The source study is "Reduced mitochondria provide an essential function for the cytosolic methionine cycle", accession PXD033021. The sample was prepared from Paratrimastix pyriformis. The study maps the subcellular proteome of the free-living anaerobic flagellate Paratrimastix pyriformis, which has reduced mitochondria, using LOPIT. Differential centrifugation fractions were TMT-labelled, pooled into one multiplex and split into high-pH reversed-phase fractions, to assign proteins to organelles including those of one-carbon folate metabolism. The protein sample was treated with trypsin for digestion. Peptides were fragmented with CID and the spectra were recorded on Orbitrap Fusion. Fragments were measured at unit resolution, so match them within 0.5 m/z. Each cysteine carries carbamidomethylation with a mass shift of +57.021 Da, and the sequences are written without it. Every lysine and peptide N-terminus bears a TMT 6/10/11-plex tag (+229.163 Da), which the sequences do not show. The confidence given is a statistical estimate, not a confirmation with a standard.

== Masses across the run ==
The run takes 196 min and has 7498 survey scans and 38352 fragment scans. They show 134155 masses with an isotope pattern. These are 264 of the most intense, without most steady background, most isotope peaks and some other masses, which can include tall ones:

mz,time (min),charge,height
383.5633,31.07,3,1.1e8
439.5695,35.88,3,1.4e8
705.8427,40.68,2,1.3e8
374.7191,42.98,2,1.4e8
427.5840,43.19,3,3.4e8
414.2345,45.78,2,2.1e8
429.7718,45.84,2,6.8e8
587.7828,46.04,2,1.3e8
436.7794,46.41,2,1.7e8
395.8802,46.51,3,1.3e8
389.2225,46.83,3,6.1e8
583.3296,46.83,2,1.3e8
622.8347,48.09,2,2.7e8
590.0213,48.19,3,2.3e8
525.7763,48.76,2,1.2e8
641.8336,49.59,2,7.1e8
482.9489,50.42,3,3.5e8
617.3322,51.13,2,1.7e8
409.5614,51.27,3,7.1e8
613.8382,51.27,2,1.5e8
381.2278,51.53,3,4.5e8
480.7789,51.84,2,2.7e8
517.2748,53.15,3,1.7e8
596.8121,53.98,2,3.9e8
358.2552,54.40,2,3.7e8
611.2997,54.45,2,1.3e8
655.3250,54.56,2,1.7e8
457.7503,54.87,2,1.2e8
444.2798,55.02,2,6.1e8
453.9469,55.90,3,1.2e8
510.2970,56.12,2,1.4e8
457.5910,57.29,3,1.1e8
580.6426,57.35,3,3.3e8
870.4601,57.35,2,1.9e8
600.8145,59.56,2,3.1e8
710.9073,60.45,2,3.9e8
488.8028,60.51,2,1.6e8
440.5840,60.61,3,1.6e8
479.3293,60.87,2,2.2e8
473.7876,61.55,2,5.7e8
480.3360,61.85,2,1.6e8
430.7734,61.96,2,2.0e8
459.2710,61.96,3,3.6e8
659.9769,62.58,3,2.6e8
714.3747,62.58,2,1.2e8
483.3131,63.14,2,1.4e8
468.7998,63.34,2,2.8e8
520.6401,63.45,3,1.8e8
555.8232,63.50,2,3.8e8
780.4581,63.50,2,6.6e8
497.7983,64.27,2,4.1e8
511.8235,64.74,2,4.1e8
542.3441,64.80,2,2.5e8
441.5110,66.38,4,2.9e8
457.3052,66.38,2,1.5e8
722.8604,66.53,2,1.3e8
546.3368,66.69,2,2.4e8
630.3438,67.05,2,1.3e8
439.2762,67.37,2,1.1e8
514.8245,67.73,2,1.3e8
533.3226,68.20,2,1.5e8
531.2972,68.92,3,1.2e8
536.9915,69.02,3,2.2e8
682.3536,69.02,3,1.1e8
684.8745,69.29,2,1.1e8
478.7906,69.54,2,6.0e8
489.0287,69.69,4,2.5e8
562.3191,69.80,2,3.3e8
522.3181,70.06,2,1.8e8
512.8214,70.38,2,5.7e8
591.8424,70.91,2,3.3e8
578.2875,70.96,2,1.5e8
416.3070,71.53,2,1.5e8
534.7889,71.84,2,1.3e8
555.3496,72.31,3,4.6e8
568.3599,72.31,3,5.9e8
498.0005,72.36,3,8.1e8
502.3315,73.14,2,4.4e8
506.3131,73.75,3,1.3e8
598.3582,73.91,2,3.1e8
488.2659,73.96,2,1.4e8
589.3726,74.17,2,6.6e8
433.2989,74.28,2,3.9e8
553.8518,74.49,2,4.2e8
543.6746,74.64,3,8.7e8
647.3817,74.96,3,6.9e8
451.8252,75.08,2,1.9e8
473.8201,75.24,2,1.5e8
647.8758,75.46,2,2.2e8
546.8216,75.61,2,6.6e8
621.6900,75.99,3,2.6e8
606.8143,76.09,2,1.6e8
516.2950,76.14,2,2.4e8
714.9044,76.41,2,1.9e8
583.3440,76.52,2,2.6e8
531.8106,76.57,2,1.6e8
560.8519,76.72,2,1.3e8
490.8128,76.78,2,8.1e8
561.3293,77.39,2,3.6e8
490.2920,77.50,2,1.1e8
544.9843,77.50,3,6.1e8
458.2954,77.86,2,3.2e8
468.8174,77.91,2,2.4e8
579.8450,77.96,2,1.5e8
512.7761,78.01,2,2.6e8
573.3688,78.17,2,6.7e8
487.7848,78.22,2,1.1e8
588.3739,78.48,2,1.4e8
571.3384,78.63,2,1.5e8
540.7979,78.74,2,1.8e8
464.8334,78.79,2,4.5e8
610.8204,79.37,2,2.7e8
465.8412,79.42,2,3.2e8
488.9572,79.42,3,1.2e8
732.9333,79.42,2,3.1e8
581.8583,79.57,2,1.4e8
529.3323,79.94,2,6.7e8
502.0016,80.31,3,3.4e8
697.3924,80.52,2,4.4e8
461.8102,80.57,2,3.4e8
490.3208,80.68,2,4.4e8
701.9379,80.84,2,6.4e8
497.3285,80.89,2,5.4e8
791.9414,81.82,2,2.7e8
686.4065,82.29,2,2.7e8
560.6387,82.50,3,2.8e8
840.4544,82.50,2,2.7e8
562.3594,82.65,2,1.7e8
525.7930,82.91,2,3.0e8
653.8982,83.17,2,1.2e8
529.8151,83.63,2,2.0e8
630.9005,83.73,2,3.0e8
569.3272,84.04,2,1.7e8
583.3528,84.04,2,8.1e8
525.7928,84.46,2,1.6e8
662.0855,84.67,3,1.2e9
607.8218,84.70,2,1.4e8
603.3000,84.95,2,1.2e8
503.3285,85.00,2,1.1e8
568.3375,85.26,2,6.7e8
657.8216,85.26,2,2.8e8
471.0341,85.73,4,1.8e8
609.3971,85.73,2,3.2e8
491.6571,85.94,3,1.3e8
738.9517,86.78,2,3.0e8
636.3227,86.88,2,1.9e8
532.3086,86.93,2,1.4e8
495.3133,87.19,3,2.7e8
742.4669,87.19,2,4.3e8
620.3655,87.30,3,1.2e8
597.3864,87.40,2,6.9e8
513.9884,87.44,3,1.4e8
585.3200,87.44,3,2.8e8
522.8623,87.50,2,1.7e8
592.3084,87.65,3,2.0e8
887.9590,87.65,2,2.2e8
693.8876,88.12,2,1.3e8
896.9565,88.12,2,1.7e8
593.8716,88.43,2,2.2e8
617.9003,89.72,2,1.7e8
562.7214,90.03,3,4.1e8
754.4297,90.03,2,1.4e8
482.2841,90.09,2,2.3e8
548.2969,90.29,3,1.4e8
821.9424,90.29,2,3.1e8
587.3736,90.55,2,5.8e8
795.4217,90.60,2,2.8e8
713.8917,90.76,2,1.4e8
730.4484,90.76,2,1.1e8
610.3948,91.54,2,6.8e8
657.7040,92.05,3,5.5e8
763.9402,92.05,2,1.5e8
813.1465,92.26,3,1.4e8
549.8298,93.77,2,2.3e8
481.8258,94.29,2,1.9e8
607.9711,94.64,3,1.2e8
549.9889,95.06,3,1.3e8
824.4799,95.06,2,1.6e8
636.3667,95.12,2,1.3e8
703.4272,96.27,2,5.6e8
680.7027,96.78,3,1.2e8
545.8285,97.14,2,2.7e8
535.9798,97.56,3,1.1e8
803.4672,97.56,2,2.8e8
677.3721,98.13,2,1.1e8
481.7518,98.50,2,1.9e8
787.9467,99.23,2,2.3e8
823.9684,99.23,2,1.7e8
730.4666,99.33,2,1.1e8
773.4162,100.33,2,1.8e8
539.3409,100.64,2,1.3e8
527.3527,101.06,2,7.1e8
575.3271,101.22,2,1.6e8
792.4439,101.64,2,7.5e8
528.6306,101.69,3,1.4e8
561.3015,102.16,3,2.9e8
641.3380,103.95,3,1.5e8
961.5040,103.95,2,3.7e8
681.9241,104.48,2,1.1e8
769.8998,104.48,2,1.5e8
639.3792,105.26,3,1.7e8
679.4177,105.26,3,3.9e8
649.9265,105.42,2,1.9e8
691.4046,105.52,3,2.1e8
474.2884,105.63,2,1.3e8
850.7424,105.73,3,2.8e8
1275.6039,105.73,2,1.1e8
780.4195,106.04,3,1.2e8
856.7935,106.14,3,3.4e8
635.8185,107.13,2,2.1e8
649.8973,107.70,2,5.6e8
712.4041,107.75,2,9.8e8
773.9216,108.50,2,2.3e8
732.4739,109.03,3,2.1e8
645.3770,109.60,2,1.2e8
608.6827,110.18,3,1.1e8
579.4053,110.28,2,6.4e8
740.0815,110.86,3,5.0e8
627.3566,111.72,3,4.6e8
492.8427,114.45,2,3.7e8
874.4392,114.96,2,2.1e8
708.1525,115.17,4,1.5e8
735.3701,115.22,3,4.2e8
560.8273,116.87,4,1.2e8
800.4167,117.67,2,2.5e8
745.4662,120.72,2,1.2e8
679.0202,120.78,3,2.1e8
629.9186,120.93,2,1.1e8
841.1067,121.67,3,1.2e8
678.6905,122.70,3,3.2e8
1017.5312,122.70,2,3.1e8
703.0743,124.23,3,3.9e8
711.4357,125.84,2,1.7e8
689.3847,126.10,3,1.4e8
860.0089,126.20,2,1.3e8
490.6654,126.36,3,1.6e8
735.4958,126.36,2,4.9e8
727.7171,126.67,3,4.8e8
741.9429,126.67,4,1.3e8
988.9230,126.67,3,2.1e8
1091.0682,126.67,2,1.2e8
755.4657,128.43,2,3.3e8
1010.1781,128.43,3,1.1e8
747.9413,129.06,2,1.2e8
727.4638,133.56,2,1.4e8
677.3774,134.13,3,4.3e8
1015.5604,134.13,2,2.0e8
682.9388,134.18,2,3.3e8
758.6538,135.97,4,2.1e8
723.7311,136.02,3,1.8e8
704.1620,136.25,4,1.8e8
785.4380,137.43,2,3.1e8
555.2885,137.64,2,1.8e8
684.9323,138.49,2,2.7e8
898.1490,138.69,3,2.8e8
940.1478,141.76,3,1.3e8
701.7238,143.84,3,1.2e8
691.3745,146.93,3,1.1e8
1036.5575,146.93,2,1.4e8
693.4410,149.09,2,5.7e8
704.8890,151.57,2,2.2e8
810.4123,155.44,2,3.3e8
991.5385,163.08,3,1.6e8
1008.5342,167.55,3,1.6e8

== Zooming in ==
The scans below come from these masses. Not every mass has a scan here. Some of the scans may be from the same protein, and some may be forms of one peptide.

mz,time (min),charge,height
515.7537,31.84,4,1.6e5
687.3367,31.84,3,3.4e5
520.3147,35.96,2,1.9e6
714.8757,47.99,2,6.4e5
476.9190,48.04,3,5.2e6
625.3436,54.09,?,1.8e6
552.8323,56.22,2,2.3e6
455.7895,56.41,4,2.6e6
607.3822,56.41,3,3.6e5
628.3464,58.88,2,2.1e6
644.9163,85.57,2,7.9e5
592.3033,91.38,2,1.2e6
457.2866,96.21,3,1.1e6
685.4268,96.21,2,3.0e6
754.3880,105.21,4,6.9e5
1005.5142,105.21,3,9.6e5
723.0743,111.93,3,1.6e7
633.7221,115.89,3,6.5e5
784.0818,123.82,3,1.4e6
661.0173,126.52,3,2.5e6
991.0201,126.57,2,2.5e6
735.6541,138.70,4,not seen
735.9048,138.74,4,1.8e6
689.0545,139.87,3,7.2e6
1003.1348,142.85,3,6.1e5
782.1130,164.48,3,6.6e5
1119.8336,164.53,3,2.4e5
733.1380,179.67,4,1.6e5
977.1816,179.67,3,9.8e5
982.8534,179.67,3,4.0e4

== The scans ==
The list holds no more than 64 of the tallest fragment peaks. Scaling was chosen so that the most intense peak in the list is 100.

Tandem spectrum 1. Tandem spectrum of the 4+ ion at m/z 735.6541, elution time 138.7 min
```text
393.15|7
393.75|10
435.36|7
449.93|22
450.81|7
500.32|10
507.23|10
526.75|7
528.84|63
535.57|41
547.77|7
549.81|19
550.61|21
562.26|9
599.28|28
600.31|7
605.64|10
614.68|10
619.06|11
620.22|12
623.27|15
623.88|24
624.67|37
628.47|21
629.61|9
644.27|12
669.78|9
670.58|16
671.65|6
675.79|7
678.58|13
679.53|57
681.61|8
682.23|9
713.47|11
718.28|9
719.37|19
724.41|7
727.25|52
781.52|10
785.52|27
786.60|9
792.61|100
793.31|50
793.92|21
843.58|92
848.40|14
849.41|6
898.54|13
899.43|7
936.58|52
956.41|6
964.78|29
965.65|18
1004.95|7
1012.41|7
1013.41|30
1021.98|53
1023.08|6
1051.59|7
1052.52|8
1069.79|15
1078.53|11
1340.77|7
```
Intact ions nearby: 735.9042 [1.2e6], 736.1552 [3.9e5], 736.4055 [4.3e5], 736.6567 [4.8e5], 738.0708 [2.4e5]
Match: AAQVWLNGWTPQIFPKPEAGDR - 0.99
Assigned peaks:
b3: 500.32
y12+++: 528.84
b8++: 535.57
y8++: 549.81
b4: 599.28
b4 isotope: 600.31
y14+++: 624.67
y6: 644.27
y16+++: 681.61
y17+++: 719.37
b11++: 727.25
y18+++: 781.52
b5: 785.52
b5 isotope: 786.60
y12++: 792.61
b13++: 848.40
b6: 898.54
b6 isotope: 899.43
y15++: 964.78
y16++: 1021.98
b8-H2O: 1051.59
b8-NH3: 1052.52
y17++: 1078.53
y10-H2O: 1340.77

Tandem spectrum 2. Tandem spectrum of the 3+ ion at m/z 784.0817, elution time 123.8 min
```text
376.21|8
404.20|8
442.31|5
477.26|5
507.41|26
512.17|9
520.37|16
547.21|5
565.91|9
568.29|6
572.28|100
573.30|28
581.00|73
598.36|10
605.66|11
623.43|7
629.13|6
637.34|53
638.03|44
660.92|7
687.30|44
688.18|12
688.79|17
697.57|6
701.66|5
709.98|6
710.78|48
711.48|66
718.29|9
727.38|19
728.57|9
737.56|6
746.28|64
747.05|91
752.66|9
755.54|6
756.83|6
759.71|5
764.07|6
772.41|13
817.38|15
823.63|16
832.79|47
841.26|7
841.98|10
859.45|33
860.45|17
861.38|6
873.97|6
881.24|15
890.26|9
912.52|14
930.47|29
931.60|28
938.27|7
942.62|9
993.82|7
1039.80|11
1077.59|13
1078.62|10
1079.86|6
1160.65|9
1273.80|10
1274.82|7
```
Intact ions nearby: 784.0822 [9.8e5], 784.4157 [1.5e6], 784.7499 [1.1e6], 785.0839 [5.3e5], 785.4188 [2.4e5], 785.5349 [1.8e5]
Match: LVGVESQAM(+15.99)LFAATDPATQR - 0.99
Assigned peaks:
y3: 404.20
b2: 442.31
b8++: 507.41
y5: 572.28
y5 isotope: 573.30
b9++: 581.00
b4: 598.36
b10++: 637.34
y6: 687.30
y6 isotope: 688.18
b11++: 710.78
b5: 727.38
b5 isotope: 728.57
b12-H2O++: 737.56
b12++: 746.28
b14-H2O++: 823.63
b14++: 832.79
y8: 859.45
y8 isotope: 860.45
b15++: 890.26
y9-H2O: 912.52
y9: 930.47
b7: 942.62
y10: 1077.59
y10 isotope: 1078.62
b9: 1160.65
b10: 1273.80
b10 isotope: 1274.82

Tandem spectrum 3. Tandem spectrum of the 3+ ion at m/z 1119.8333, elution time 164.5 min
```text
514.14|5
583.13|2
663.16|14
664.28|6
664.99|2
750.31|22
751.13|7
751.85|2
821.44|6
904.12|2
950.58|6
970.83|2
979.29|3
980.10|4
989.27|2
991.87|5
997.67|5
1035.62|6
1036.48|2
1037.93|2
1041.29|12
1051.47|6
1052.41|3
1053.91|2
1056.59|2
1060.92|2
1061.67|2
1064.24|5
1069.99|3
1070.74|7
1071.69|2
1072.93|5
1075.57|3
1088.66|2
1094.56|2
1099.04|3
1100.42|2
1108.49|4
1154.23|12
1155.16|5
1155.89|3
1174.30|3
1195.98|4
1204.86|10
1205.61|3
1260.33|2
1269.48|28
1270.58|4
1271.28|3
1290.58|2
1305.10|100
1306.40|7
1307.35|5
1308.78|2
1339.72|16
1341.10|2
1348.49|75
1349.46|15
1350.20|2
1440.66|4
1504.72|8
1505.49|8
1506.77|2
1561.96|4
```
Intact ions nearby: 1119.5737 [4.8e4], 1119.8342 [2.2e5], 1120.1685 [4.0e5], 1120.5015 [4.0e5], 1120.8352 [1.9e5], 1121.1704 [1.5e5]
Match: EEELGEEEVDDGFLHWYTEASPSELSM - 0.90
Assigned peaks:
y6: 663.16
y6 isotope: 664.28
y7: 750.31
y7 isotope: 751.13
y8: 821.44
y9: 950.58
y10: 1051.47
y10 isotope: 1052.41
b17++: 1154.23
b18++: 1204.86
b19++: 1269.48
b21++: 1348.49
b24++: 1504.72

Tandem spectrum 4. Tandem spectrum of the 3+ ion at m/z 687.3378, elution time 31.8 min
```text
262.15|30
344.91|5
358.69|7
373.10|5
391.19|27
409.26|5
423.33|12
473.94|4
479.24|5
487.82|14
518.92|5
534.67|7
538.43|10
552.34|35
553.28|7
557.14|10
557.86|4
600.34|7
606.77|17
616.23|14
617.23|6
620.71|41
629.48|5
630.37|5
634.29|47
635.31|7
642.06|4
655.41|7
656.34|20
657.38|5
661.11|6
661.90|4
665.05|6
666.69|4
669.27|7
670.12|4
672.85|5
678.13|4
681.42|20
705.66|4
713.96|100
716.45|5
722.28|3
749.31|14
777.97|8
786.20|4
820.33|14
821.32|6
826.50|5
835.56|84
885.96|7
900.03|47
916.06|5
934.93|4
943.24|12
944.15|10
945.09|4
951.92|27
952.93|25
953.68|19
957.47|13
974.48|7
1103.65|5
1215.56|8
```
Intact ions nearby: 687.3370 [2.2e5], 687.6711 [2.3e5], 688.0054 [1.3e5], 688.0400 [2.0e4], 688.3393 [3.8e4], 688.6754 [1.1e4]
Match: KEEEEHADQDESR - 0.99
Assigned peaks:
y2: 262.15
b2++: 358.69
y3-H2O: 373.10
y3: 391.19
b3++: 423.33
y8++: 479.24
b4++: 487.82
b5++: 552.34
y5-H2O: 616.23
b6++: 620.71
y5: 634.29
y5 isotope: 635.31
b7++: 656.34
y11++: 672.85
precursor-H2O+++: 681.42
b8++: 713.96
b2: 716.45
y6: 749.31
b9++: 777.97
y7: 820.33
y7 isotope: 821.32
b10++: 835.56
b11++: 900.03
b12++: 943.24
y8: 957.47
b4: 974.48
b5: 1103.65
y10: 1215.56

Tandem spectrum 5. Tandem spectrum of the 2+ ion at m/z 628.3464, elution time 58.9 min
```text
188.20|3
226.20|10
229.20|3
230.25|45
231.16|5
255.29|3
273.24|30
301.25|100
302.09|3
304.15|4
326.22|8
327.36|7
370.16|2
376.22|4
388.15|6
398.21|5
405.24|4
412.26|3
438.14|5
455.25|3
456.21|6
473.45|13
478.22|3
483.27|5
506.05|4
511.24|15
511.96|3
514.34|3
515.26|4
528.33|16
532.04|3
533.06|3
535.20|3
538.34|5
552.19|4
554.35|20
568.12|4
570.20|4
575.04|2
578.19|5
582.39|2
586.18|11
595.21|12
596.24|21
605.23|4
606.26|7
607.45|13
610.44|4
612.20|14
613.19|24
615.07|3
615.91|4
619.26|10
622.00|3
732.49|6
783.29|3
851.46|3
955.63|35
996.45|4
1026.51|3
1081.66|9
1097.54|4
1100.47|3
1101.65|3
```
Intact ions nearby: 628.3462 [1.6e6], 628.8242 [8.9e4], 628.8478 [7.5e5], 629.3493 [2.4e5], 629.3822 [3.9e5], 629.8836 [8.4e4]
Match: APLDPQTER - 0.90
Assigned peaks:
a1: 273.24
b1: 301.25
y2: 304.15
y3-NH3: 388.15
b2: 398.21
y3: 405.24
a3: 483.27
b3: 511.24
y4-H2O: 515.26
precursor-H2O++: 619.26
b6: 851.46
y8: 955.63
b8: 1081.66

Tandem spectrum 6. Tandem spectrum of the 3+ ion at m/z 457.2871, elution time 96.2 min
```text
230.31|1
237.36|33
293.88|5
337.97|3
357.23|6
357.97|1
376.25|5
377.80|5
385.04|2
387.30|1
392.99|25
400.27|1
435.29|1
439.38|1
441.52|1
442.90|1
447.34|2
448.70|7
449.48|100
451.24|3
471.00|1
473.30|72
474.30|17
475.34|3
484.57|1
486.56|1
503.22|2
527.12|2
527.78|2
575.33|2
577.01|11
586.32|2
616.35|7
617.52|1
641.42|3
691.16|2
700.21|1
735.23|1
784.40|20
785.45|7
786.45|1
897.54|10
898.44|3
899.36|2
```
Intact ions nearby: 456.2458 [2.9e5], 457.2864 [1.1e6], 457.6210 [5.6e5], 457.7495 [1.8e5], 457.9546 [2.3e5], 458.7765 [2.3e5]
Match: SADLPALPK - 0.99
Assigned peaks:
y2++: 237.36
y3++: 293.88
b5++: 357.23
y1: 376.25
y5++: 377.80
b6++: 392.99
b7++: 449.48
precursor-H2O+++: 451.24
y2: 473.30
y2 isotope: 474.30
b3: 503.22
y3: 586.32
b4: 616.35
b4 isotope: 617.52
b6: 784.40
b6 isotope: 785.45
b7: 897.54
b7 isotope: 898.44

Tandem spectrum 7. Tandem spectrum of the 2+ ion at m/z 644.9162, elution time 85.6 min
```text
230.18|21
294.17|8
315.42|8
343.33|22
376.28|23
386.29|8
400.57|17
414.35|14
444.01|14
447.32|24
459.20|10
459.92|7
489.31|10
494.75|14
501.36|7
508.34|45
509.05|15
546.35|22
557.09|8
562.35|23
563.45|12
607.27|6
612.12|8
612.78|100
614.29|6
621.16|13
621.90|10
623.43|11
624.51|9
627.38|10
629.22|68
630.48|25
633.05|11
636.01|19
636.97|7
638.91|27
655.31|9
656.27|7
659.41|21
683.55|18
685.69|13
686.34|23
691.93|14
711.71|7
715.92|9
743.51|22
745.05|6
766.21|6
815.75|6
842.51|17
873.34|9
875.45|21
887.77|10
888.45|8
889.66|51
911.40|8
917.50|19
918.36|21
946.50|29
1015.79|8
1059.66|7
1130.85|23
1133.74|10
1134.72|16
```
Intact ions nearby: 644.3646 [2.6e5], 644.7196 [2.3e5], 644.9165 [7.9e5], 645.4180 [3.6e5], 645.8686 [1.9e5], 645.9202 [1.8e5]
Match: no peptide assigned

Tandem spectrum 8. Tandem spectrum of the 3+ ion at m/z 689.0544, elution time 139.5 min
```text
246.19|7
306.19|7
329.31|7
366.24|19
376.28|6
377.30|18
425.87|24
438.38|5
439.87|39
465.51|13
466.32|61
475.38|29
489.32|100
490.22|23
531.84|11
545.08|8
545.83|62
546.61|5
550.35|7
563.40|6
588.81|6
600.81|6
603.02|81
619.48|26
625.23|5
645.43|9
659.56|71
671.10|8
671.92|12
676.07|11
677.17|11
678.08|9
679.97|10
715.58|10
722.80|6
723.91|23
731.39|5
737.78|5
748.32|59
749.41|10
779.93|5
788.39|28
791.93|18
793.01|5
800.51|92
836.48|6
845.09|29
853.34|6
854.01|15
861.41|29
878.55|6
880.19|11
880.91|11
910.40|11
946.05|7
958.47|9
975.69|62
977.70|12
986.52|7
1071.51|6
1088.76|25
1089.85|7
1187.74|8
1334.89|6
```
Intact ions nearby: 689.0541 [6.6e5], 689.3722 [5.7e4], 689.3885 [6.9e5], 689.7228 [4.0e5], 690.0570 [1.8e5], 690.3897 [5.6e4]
Match: VHPPAFVLNLEEIAMR - 0.99
Assigned peaks:
y2: 306.19
b1: 329.31
b5++: 366.24
y3: 377.30
a2: 438.38
b6++: 439.87
b2: 466.32
b7++: 489.32
y9++: 545.08
b8++: 545.83
b3: 563.40
b9++: 603.02
y5: 619.48
b10++: 659.56
b11++: 723.91
y6: 748.32
y6 isotope: 749.41
b12++: 788.39
y14++: 800.51
b13++: 845.09
y7: 861.41
b6: 878.55
b14++: 880.91
b15++: 946.05
y8: 975.69
b7: 977.70
y9: 1088.76
y9 isotope: 1089.85
y10: 1187.74
y11: 1334.89

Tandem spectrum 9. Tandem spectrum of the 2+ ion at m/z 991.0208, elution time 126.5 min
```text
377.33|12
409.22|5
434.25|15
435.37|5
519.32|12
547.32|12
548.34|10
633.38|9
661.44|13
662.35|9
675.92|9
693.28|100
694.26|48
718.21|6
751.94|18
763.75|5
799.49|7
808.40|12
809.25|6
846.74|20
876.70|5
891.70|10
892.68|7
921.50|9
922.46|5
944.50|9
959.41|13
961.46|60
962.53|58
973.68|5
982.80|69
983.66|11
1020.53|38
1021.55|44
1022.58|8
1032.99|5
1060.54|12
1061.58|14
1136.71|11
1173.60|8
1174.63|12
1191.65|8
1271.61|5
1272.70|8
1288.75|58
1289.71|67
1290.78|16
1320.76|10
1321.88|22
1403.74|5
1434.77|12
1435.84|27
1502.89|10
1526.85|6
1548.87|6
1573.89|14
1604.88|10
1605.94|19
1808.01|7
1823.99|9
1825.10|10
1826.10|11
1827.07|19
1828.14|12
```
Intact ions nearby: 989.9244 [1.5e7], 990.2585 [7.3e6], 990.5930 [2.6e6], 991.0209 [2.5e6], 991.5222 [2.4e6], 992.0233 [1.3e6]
Match: FGLNGQDVLDNVAYAR - 0.99
Assigned peaks:
b1: 377.33
y3: 409.22
b2: 434.25
b2 isotope: 435.37
a3: 519.32
b3: 547.32
a4: 633.38
b4: 661.44
y6: 693.28
y6 isotope: 694.26
y7: 808.40
y7 isotope: 809.25
y8: 921.50
y8 isotope: 922.46
b7-NH3: 944.50
b7: 961.46
y9: 1020.53
b8: 1060.54
b9: 1173.60
b10-NH3: 1271.61
b10: 1288.75
y12: 1320.76
y13: 1434.77
y15: 1604.88

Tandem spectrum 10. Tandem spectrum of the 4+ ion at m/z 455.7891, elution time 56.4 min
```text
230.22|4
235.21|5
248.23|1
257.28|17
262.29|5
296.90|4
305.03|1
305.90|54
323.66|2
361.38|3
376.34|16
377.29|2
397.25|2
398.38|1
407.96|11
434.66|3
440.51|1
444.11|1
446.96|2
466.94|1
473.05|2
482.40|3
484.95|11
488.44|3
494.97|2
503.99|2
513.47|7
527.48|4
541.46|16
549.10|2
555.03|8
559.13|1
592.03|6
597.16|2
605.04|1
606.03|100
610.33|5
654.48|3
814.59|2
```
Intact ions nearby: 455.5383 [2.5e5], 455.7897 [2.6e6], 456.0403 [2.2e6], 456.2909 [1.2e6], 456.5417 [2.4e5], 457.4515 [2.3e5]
Match: KVQPGLEPHK - 0.99
Assigned peaks:
y2++: 257.28
y3++: 305.90
y1: 376.34
y1 isotope: 377.29
b3++: 407.96
b5++: 484.95
y7++: 503.99
y2: 513.47
b6++: 541.46
b7++: 606.03
y3: 610.33
b8++: 654.48

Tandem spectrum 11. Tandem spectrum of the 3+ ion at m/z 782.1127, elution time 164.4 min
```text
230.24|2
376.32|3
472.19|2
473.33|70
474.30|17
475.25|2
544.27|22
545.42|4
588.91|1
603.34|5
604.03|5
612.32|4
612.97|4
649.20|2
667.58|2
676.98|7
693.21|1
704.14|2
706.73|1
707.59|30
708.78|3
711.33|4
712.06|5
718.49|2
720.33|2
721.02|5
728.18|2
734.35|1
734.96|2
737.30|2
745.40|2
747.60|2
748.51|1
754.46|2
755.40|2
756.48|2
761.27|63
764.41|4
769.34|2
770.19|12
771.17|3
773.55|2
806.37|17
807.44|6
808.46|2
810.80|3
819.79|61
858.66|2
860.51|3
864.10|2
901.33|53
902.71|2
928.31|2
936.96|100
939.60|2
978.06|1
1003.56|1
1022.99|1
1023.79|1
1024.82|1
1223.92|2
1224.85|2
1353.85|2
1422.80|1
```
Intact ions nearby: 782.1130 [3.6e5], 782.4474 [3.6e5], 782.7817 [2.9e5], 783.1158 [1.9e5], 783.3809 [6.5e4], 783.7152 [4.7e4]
Match: LLEAGFYTVESVVYAPK - 0.99
Assigned peaks:
y1: 376.32
y2: 473.33
y2 isotope: 474.30
y3: 544.27
y3 isotope: 545.42
b9-H2O++: 603.34
b9++: 612.32
b10++: 676.98
y4: 707.59
y4 isotope: 708.78
b11-H2O++: 711.33
b12-H2O++: 761.27
b12++: 770.19
y5: 806.37
y5 isotope: 807.44
b13++: 819.79
b6: 860.51
b14++: 901.33
b15++: 936.96

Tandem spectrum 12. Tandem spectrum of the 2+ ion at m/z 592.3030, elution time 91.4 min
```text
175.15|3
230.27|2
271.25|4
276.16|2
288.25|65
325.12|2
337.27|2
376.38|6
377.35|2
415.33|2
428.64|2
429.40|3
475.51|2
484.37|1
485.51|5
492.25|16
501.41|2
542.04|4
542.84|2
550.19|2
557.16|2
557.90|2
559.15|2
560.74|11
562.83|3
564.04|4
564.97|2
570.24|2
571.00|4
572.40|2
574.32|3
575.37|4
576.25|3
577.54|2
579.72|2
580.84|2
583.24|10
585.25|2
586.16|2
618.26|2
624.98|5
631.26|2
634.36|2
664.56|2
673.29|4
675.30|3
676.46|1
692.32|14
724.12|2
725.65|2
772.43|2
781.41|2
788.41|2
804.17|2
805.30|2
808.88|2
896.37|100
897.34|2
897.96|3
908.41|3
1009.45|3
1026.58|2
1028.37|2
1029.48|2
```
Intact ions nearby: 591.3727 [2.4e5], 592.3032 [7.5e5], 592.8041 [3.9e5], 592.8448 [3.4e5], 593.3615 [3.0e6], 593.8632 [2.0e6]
Match: FDTMGDLR - 0.75
Assigned peaks:
y1: 175.15
y2-NH3: 271.25
y2: 288.25
b2: 492.25
y5-NH3: 574.32
b3-H2O: 575.37
precursor-H2O++: 583.24
y6-NH3: 675.30
y6-NH3 isotope: 676.46
y6: 692.32
b5: 781.41
b6: 896.37
b6 isotope: 897.34
b7: 1009.45

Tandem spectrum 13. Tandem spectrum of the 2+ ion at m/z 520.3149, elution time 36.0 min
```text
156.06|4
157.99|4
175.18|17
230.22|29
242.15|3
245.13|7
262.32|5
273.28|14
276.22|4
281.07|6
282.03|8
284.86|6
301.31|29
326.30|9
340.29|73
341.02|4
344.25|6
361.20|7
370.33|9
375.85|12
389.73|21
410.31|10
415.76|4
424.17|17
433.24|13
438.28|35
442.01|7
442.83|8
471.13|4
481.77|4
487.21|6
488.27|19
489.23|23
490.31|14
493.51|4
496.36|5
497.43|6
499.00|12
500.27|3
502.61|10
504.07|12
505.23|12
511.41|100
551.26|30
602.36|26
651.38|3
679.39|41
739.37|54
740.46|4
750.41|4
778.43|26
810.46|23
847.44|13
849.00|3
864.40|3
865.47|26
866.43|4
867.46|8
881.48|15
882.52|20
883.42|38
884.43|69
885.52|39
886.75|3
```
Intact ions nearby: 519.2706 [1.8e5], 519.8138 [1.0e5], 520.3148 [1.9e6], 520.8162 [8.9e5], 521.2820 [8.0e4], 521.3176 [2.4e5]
Match: AHLQVSR - 0.99
Assigned peaks:
y1-NH3: 157.99
y1: 175.18
a1: 273.28
b1: 301.31
b4++: 340.29
y3-NH3: 344.25
y3: 361.20
y6++: 370.33
b5++: 389.73
a2: 410.31
b6++: 433.24
b2: 438.28
y4: 489.23
precursor-H2O++: 511.41
b3: 551.26
y5: 602.36
a4: 651.38
b4: 679.39
y6: 739.37
y6 isotope: 740.46
a5: 750.41
b5: 778.43
b6-H2O: 847.44
b6: 865.47
b6 isotope: 866.43

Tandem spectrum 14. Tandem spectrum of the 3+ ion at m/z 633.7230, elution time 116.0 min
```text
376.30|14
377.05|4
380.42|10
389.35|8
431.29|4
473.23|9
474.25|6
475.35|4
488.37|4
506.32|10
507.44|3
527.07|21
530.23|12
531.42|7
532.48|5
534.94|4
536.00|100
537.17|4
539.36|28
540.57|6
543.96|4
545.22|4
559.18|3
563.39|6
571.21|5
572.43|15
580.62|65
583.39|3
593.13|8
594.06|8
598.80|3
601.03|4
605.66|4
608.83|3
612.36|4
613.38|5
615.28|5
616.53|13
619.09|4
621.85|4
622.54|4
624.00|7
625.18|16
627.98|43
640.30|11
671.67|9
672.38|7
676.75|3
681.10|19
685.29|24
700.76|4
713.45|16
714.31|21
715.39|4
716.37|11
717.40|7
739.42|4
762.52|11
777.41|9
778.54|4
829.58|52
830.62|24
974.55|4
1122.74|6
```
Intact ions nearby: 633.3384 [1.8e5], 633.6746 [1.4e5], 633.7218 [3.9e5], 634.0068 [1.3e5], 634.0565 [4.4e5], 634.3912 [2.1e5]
Match: YLPLLPPVHTYK - 0.99
Assigned peaks:
y1: 376.30
y4++ or y8-H2O+++: 389.35
b2-H2O: 488.37
b2: 506.32
b2 isotope: 507.44
y7++: 536.00
y2: 539.36
precursor-H2O+++: 627.98
y3: 640.30
b10++: 681.10
b4: 716.37
b11++: 762.52
y4: 777.41
y4 isotope: 778.54
b5: 829.58
b5 isotope: 830.62
b8: 1122.74

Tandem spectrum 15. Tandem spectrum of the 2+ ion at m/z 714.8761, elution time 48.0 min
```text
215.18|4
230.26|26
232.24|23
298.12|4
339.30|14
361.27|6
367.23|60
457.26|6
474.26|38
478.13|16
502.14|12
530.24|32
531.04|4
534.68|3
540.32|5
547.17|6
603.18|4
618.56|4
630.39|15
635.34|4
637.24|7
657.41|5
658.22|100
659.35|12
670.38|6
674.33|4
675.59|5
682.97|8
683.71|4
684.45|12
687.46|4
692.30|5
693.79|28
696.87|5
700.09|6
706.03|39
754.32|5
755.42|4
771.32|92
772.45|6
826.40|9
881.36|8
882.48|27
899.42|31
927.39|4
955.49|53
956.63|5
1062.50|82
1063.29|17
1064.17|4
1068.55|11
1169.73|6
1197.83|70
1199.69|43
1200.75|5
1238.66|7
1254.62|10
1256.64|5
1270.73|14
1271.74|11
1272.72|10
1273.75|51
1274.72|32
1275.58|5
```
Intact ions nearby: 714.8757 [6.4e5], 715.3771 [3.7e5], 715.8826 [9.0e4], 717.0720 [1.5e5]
Match: HYQPAELEGR - 0.99
Assigned peaks:
y2-NH3: 215.18
y2: 232.24
a1: 339.30
y3: 361.27
b1: 367.23
y4-NH3: 457.26
y4: 474.26
a2: 502.14
b2: 530.24
b2 isotope: 531.04
y5: 603.18
a3: 630.39
b3: 658.22
b3 isotope: 659.35
y6: 674.33
precursor-H2O++: 706.03
y7-NH3: 754.32
b4: 755.42
y7: 771.32
y7 isotope: 772.45
b5: 826.40
y8-H2O: 881.36
y8-NH3: 882.48
y8: 899.42
b6: 955.49
b6 isotope: 956.63
y9: 1062.50
b7: 1068.55
b9: 1254.62

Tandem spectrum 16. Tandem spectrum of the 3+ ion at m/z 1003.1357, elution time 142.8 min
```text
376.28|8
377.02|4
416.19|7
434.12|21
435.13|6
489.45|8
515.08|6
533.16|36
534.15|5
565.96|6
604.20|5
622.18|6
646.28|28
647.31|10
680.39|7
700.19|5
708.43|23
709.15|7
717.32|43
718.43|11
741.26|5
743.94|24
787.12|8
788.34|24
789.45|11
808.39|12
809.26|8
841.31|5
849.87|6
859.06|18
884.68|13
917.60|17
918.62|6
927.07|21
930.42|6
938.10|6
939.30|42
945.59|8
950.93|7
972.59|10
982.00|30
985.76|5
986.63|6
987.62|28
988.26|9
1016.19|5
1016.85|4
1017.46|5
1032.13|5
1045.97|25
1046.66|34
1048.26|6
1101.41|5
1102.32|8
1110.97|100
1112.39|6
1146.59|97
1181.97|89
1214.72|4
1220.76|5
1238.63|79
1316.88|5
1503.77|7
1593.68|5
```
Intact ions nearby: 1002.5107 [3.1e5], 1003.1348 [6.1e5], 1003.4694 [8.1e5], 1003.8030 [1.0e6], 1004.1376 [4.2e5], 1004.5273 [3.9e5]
Match: unidentified

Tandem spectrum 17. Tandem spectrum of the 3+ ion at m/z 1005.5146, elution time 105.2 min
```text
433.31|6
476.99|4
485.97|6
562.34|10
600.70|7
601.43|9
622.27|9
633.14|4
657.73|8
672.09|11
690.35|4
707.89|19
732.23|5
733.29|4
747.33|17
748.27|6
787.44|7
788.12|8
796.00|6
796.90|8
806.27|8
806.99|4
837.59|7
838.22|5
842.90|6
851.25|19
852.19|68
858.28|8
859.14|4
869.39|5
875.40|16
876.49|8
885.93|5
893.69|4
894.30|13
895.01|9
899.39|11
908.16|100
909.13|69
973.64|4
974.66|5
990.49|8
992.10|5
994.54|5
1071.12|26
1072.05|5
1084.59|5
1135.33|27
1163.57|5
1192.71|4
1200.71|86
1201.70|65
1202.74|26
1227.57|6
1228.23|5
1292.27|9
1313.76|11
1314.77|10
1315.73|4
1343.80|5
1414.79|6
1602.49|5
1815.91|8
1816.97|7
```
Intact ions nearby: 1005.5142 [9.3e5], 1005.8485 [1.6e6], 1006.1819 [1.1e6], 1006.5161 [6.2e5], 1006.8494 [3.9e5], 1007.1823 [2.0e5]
Match: TQLCHTLCVACQLPLDQGGAEGK - 0.99
Assigned peaks:
y2: 433.31
b6++: 485.97
y3: 562.34
b8++: 622.27
y11++: 657.73
b9++: 672.09
y5: 690.35
b4: 732.23
y6: 747.33
y6 isotope: 748.27
b11++: 787.44
b12++ or b5-H2O: 851.25
b5: 869.39
y7: 875.40
y7 isotope: 876.49
b13-NH3++ or b13-H2O++: 899.39
b13++: 908.16
y8: 990.49
y10: 1200.71
y10 isotope: 1201.70
y11: 1313.76
y11 isotope: 1314.77

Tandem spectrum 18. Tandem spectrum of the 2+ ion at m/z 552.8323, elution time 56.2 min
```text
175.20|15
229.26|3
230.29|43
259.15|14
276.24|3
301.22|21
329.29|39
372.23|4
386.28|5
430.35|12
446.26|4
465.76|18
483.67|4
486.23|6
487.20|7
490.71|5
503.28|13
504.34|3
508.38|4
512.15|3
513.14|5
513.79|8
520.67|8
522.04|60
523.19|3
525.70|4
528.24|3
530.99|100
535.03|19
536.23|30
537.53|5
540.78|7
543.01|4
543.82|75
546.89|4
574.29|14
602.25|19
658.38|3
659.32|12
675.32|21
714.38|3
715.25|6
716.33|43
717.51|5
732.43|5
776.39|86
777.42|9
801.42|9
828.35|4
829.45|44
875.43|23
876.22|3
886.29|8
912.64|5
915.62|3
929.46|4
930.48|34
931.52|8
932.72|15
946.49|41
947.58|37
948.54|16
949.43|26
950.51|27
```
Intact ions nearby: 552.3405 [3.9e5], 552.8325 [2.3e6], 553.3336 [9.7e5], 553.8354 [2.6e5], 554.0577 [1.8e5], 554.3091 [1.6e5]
Match: VTTAGGLTR - 0.99
Assigned peaks:
y1: 175.20
y2-NH3: 259.15
y2: 276.24
a1: 301.22
b1: 329.29
y3-NH3: 372.23
b2: 430.35
y4: 446.26
y5-NH3: 486.23
y5 or a3: 503.28
precursor-H2O++: 543.82
y6: 574.29
b4: 602.25
y7-NH3: 658.38
b5: 659.32
y7: 675.32
b6: 716.33
b6 isotope: 717.51
y8: 776.39
y8 isotope: 777.42
a7: 801.42
b7: 829.45
b8: 930.48
b8 isotope: 931.52

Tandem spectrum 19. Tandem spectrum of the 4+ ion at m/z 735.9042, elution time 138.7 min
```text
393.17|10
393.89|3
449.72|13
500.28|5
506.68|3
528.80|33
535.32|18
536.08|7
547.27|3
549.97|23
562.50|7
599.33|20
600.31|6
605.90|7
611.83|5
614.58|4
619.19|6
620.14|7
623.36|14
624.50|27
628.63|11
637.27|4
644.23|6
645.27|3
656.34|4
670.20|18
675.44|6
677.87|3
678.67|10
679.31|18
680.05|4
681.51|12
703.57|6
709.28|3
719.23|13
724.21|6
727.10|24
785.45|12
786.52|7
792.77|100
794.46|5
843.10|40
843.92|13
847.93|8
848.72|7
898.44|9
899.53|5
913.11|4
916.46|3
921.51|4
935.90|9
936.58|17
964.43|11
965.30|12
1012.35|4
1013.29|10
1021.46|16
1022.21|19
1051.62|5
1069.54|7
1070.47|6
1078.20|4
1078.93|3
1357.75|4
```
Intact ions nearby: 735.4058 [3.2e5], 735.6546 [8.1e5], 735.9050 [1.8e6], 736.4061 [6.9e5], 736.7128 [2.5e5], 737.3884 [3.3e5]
Match: AAQVWLNGWTPQIFPKPEAGDR at M+1 - 0.99
Assigned peaks:
b6++: 449.72
b3: 500.28
y12+++: 528.80
b8++: 535.32
y5: 547.27
y8++: 549.97
b4: 599.33
b4 isotope: 600.31
y9++: 623.36
y14+++: 624.50
b9++: 628.63
y6: 644.23
y6 isotope: 645.27
y10++: 680.05
y16+++: 681.51
y17+++: 719.23
b5: 785.45
b5 isotope: 786.52
y12++: 792.77
y13++: 843.10
b13++: 847.93
b6: 898.44
b6 isotope: 899.53
b14++: 921.51
y14++: 935.90
y15++: 964.43
y16++: 1021.46
b8-H2O: 1051.62
y17++: 1078.20

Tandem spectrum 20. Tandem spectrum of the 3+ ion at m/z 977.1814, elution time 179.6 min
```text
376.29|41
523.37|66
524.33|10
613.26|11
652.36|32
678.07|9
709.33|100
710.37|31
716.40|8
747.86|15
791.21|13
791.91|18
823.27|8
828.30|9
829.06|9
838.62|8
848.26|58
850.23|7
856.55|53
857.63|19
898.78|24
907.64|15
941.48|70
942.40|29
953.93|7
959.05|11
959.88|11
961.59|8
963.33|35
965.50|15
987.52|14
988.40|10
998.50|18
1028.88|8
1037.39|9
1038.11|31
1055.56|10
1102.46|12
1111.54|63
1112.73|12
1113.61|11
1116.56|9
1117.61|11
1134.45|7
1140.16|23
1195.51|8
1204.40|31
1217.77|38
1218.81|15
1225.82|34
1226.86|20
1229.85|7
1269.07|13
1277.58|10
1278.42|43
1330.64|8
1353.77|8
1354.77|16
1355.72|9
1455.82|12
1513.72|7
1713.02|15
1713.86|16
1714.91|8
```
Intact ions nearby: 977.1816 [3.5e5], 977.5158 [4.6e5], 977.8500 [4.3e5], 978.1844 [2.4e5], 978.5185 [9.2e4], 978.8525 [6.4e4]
Match: ELDQLLGGGIETGSITEMFGEFK - 0.99
Assigned peaks:
y1: 376.29
y2: 523.37
y2 isotope: 524.33
y3: 652.36
b11++: 678.07
y4: 709.33
y4 isotope: 710.37
b13-H2O++: 747.86
b5: 828.30
y5-H2O: 838.62
b15-H2O++: 848.26
y5: 856.55
y5 isotope: 857.63
b16-H2O++: 898.78
b16++: 907.64
b6: 941.48
b6 isotope: 942.40
b17-H2O++: 963.33
y6: 987.52
y6 isotope: 988.40
b7: 998.50
b18++ or b8-H2O: 1037.39
b8: 1055.56
b19++: 1111.54
y7: 1116.56
b21++: 1204.40
y8: 1217.77
y8 isotope: 1218.81
b10: 1225.82
b10 isotope: 1226.86
y21++: 1229.85
y9: 1330.64
b11: 1354.77
b11 isotope: 1355.72
b12: 1455.82
b15: 1713.02
b15 isotope: 1713.86

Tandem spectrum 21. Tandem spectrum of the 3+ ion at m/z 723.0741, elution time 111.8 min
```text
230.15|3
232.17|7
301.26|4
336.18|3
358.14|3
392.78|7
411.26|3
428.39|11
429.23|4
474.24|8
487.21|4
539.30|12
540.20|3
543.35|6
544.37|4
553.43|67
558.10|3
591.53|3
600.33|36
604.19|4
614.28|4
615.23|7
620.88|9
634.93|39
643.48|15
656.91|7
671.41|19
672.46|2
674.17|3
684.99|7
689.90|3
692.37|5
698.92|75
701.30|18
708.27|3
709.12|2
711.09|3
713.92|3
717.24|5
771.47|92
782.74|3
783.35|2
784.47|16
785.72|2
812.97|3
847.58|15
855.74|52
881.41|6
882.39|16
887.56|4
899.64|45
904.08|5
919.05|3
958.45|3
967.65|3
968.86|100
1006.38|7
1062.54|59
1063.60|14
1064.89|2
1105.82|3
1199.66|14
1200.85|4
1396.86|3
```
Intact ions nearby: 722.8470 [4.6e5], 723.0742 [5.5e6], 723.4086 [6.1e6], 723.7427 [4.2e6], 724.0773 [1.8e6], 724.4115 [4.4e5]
Against scan 15, the neutral mass is about 738.46 Da heavier. The peaks in common include scan 15's y2, y4, y7, y8 and y9. Moved by the same mass: that scan's b1 to 1105.82 (b9 here), b3 to 1396.86 (b11 here).
Match: TLVAGLALHYQPAELEGR - 0.99
Assigned peaks:
y2: 232.17
b7++: 428.39
y4: 474.24
b3: 543.35
b9++: 553.43
y10++: 600.33
b4: 614.28
b10++: 634.93
a5: 643.48
y11++: 656.91
b5: 671.41
b5 isotope: 672.46
y12++: 692.37
b11++: 698.92
precursor-H2O+++: 717.24
y7: 771.47
b6: 784.47
y15++: 812.97
b14++: 847.58
b7: 855.74
y8-NH3: 882.39
y8: 899.64
b15++: 904.08
y17++: 919.05
b16++ or b8: 968.86
y9: 1062.54
y9 isotope: 1063.60
b9: 1105.82
y10: 1199.66
y10 isotope: 1200.85
b11: 1396.86

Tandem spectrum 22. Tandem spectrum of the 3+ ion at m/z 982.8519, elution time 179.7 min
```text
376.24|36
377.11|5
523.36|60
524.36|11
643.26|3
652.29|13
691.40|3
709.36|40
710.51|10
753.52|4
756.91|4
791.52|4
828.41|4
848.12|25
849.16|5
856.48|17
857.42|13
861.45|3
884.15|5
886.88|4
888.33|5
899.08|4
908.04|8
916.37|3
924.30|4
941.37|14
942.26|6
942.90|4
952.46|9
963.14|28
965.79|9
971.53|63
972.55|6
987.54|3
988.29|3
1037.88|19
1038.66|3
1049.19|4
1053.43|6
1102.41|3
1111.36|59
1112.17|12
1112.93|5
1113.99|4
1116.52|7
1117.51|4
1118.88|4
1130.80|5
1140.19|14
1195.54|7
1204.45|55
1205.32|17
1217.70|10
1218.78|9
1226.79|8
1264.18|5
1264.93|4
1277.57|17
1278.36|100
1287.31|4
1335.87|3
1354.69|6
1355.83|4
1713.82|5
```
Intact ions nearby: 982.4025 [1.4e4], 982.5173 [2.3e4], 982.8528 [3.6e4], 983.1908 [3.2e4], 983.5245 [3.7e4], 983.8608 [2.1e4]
Match: ELDQLLGGGIETGSITEM(+15.99)FGEFK at M+1 - 0.90
Assigned peaks:
y1: 376.24
y1 isotope: 377.11
y2: 523.36
y2 isotope: 524.36
y3: 652.29
y4-H2O: 691.40
y4: 709.36
y4 isotope: 710.51
b13++: 756.91
b14-H2O++: 791.52
b5: 828.41
b15-H2O++: 848.12
y5: 856.48
b6: 941.37
b6 isotope: 942.26
b17-H2O++: 963.14
y16-H2O++ or y16-NH3++: 965.79
b17++: 971.53
b11: 1354.69
b11 isotope: 1355.83

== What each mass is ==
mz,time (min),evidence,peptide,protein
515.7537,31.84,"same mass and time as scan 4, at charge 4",KEEEEHADQDESR,Template-activating factor I (A0ABQ8U934)
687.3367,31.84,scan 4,KEEEEHADQDESR,Template-activating factor I (A0ABQ8U934)
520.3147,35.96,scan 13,AHLQVSR,Methionyl-tRNA synthetase (A0ABQ8UIQ8)
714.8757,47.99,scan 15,HYQPAELEGR,Methionyl-tRNA synthetase (A0ABQ8UIQ8)
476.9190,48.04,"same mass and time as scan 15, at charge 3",HYQPAELEGR,Methionyl-tRNA synthetase (A0ABQ8UIQ8)
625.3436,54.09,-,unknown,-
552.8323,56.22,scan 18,VTTAGGLTR,ubiquitinyl hydrolase 1 (A0ABQ8UB21)
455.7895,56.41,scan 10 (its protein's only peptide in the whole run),KVQPGLEPHK,Membrane carrier 1 (B0F463) (rests on one peptide)
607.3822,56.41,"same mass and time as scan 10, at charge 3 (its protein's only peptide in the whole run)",KVQPGLEPHK,Membrane carrier 1 (B0F463) (rests on one peptide)
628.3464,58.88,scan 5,APLDPQTER,ubiquitinyl hydrolase 1 (A0ABQ8UB21)
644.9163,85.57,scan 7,unknown,-
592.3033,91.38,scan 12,FDTMGDLR (uncertain),"ubiquitinyl hydrolase 1 (A0ABQ8UB21), if the peptide is right"
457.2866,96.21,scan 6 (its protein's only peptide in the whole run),SADLPALPK,WASH complex subunit 1 (A0ABQ8UQK8) (rests on one peptide)
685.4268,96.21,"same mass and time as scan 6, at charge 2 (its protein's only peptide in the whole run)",SADLPALPK,WASH complex subunit 1 (A0ABQ8UQK8) (rests on one peptide)
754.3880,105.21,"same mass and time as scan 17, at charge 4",TQLCHTLCVACQLPLDQGGAEGK,DNA repair protein RAD51 homolog (A0ABQ8UNL1)
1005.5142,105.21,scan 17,TQLCHTLCVACQLPLDQGGAEGK,DNA repair protein RAD51 homolog (A0ABQ8UNL1)
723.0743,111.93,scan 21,TLVAGLALHYQPAELEGR,Methionyl-tRNA synthetase (A0ABQ8UIQ8)
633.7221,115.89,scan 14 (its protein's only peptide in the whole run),YLPLLPPVHTYK,Transcription initiation factor TFIID subunit 8 (A0ABQ8USW1) (rests on one peptide)
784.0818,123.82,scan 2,LVGVESQAM(+15.99)LFAATDPATQR,Methionyl-tRNA synthetase (A0ABQ8UIQ8)
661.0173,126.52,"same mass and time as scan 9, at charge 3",FGLNGQDVLDNVAYAR,DNA repair protein RAD51 homolog (A0ABQ8UNL1)
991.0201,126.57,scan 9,FGLNGQDVLDNVAYAR,DNA repair protein RAD51 homolog (A0ABQ8UNL1)
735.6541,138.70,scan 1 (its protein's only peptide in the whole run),AAQVWLNGWTPQIFPKPEAGDR,Arf GTPase activating protein (A0ABQ8UPZ7) (rests on one peptide)
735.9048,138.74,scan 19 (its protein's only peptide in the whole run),AAQVWLNGWTPQIFPKPEAGDR at M+1,Arf GTPase activating protein (A0ABQ8UPZ7) (rests on one peptide)
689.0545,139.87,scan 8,VHPPAFVLNLEEIAMR,Methionyl-tRNA synthetase (A0ABQ8UIQ8)
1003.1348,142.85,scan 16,unknown,-
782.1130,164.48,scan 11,LLEAGFYTVESVVYAPK,DNA repair protein RAD51 homolog (A0ABQ8UNL1)
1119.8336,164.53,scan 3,EEELGEEEVDDGFLHWYTEASPSELSM,Template-activating factor I (A0ABQ8U934)
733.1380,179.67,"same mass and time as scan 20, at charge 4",ELDQLLGGGIETGSITEMFGEFK,DNA repair protein RAD51 homolog (A0ABQ8UNL1)
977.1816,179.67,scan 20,ELDQLLGGGIETGSITEMFGEFK,DNA repair protein RAD51 homolog (A0ABQ8UNL1)
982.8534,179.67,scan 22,ELDQLLGGGIETGSITEM(+15.99)FGEFK at M+1,DNA repair protein RAD51 homolog (A0ABQ8UNL1)

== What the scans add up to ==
- Scans 2, 8, 13, 15 and 21: 5 peptides of Methionyl-tRNA synthetase (PAPYR_8011, A0ABQ8UIQ8). These scans cover residues 77-92, 138-144, 171-188 and 201-220 of its 295 residues.
- Scans 3 and 4: 2 peptides of Template-activating factor I (PAPYR_10315, A0ABQ8U934). These scans cover residues 8-20 and 183-209 of its 255 residues.
- Scans 5 and 18: 2 peptides of ubiquitinyl hydrolase 1 (PAPYR_10742, A0ABQ8UB21). These scans cover residues 144-152 and 252-260 of its 270 residues. Scan 12 may belong here too.
- Scans 9, 11, 17, 20 and 22: 4 peptides of DNA repair protein RAD51 homolog (PAPYR_4332, A0ABQ8UNL1). These scans cover residues 77-93, 144-166, 170-192 and 214-229 of its 375 residues.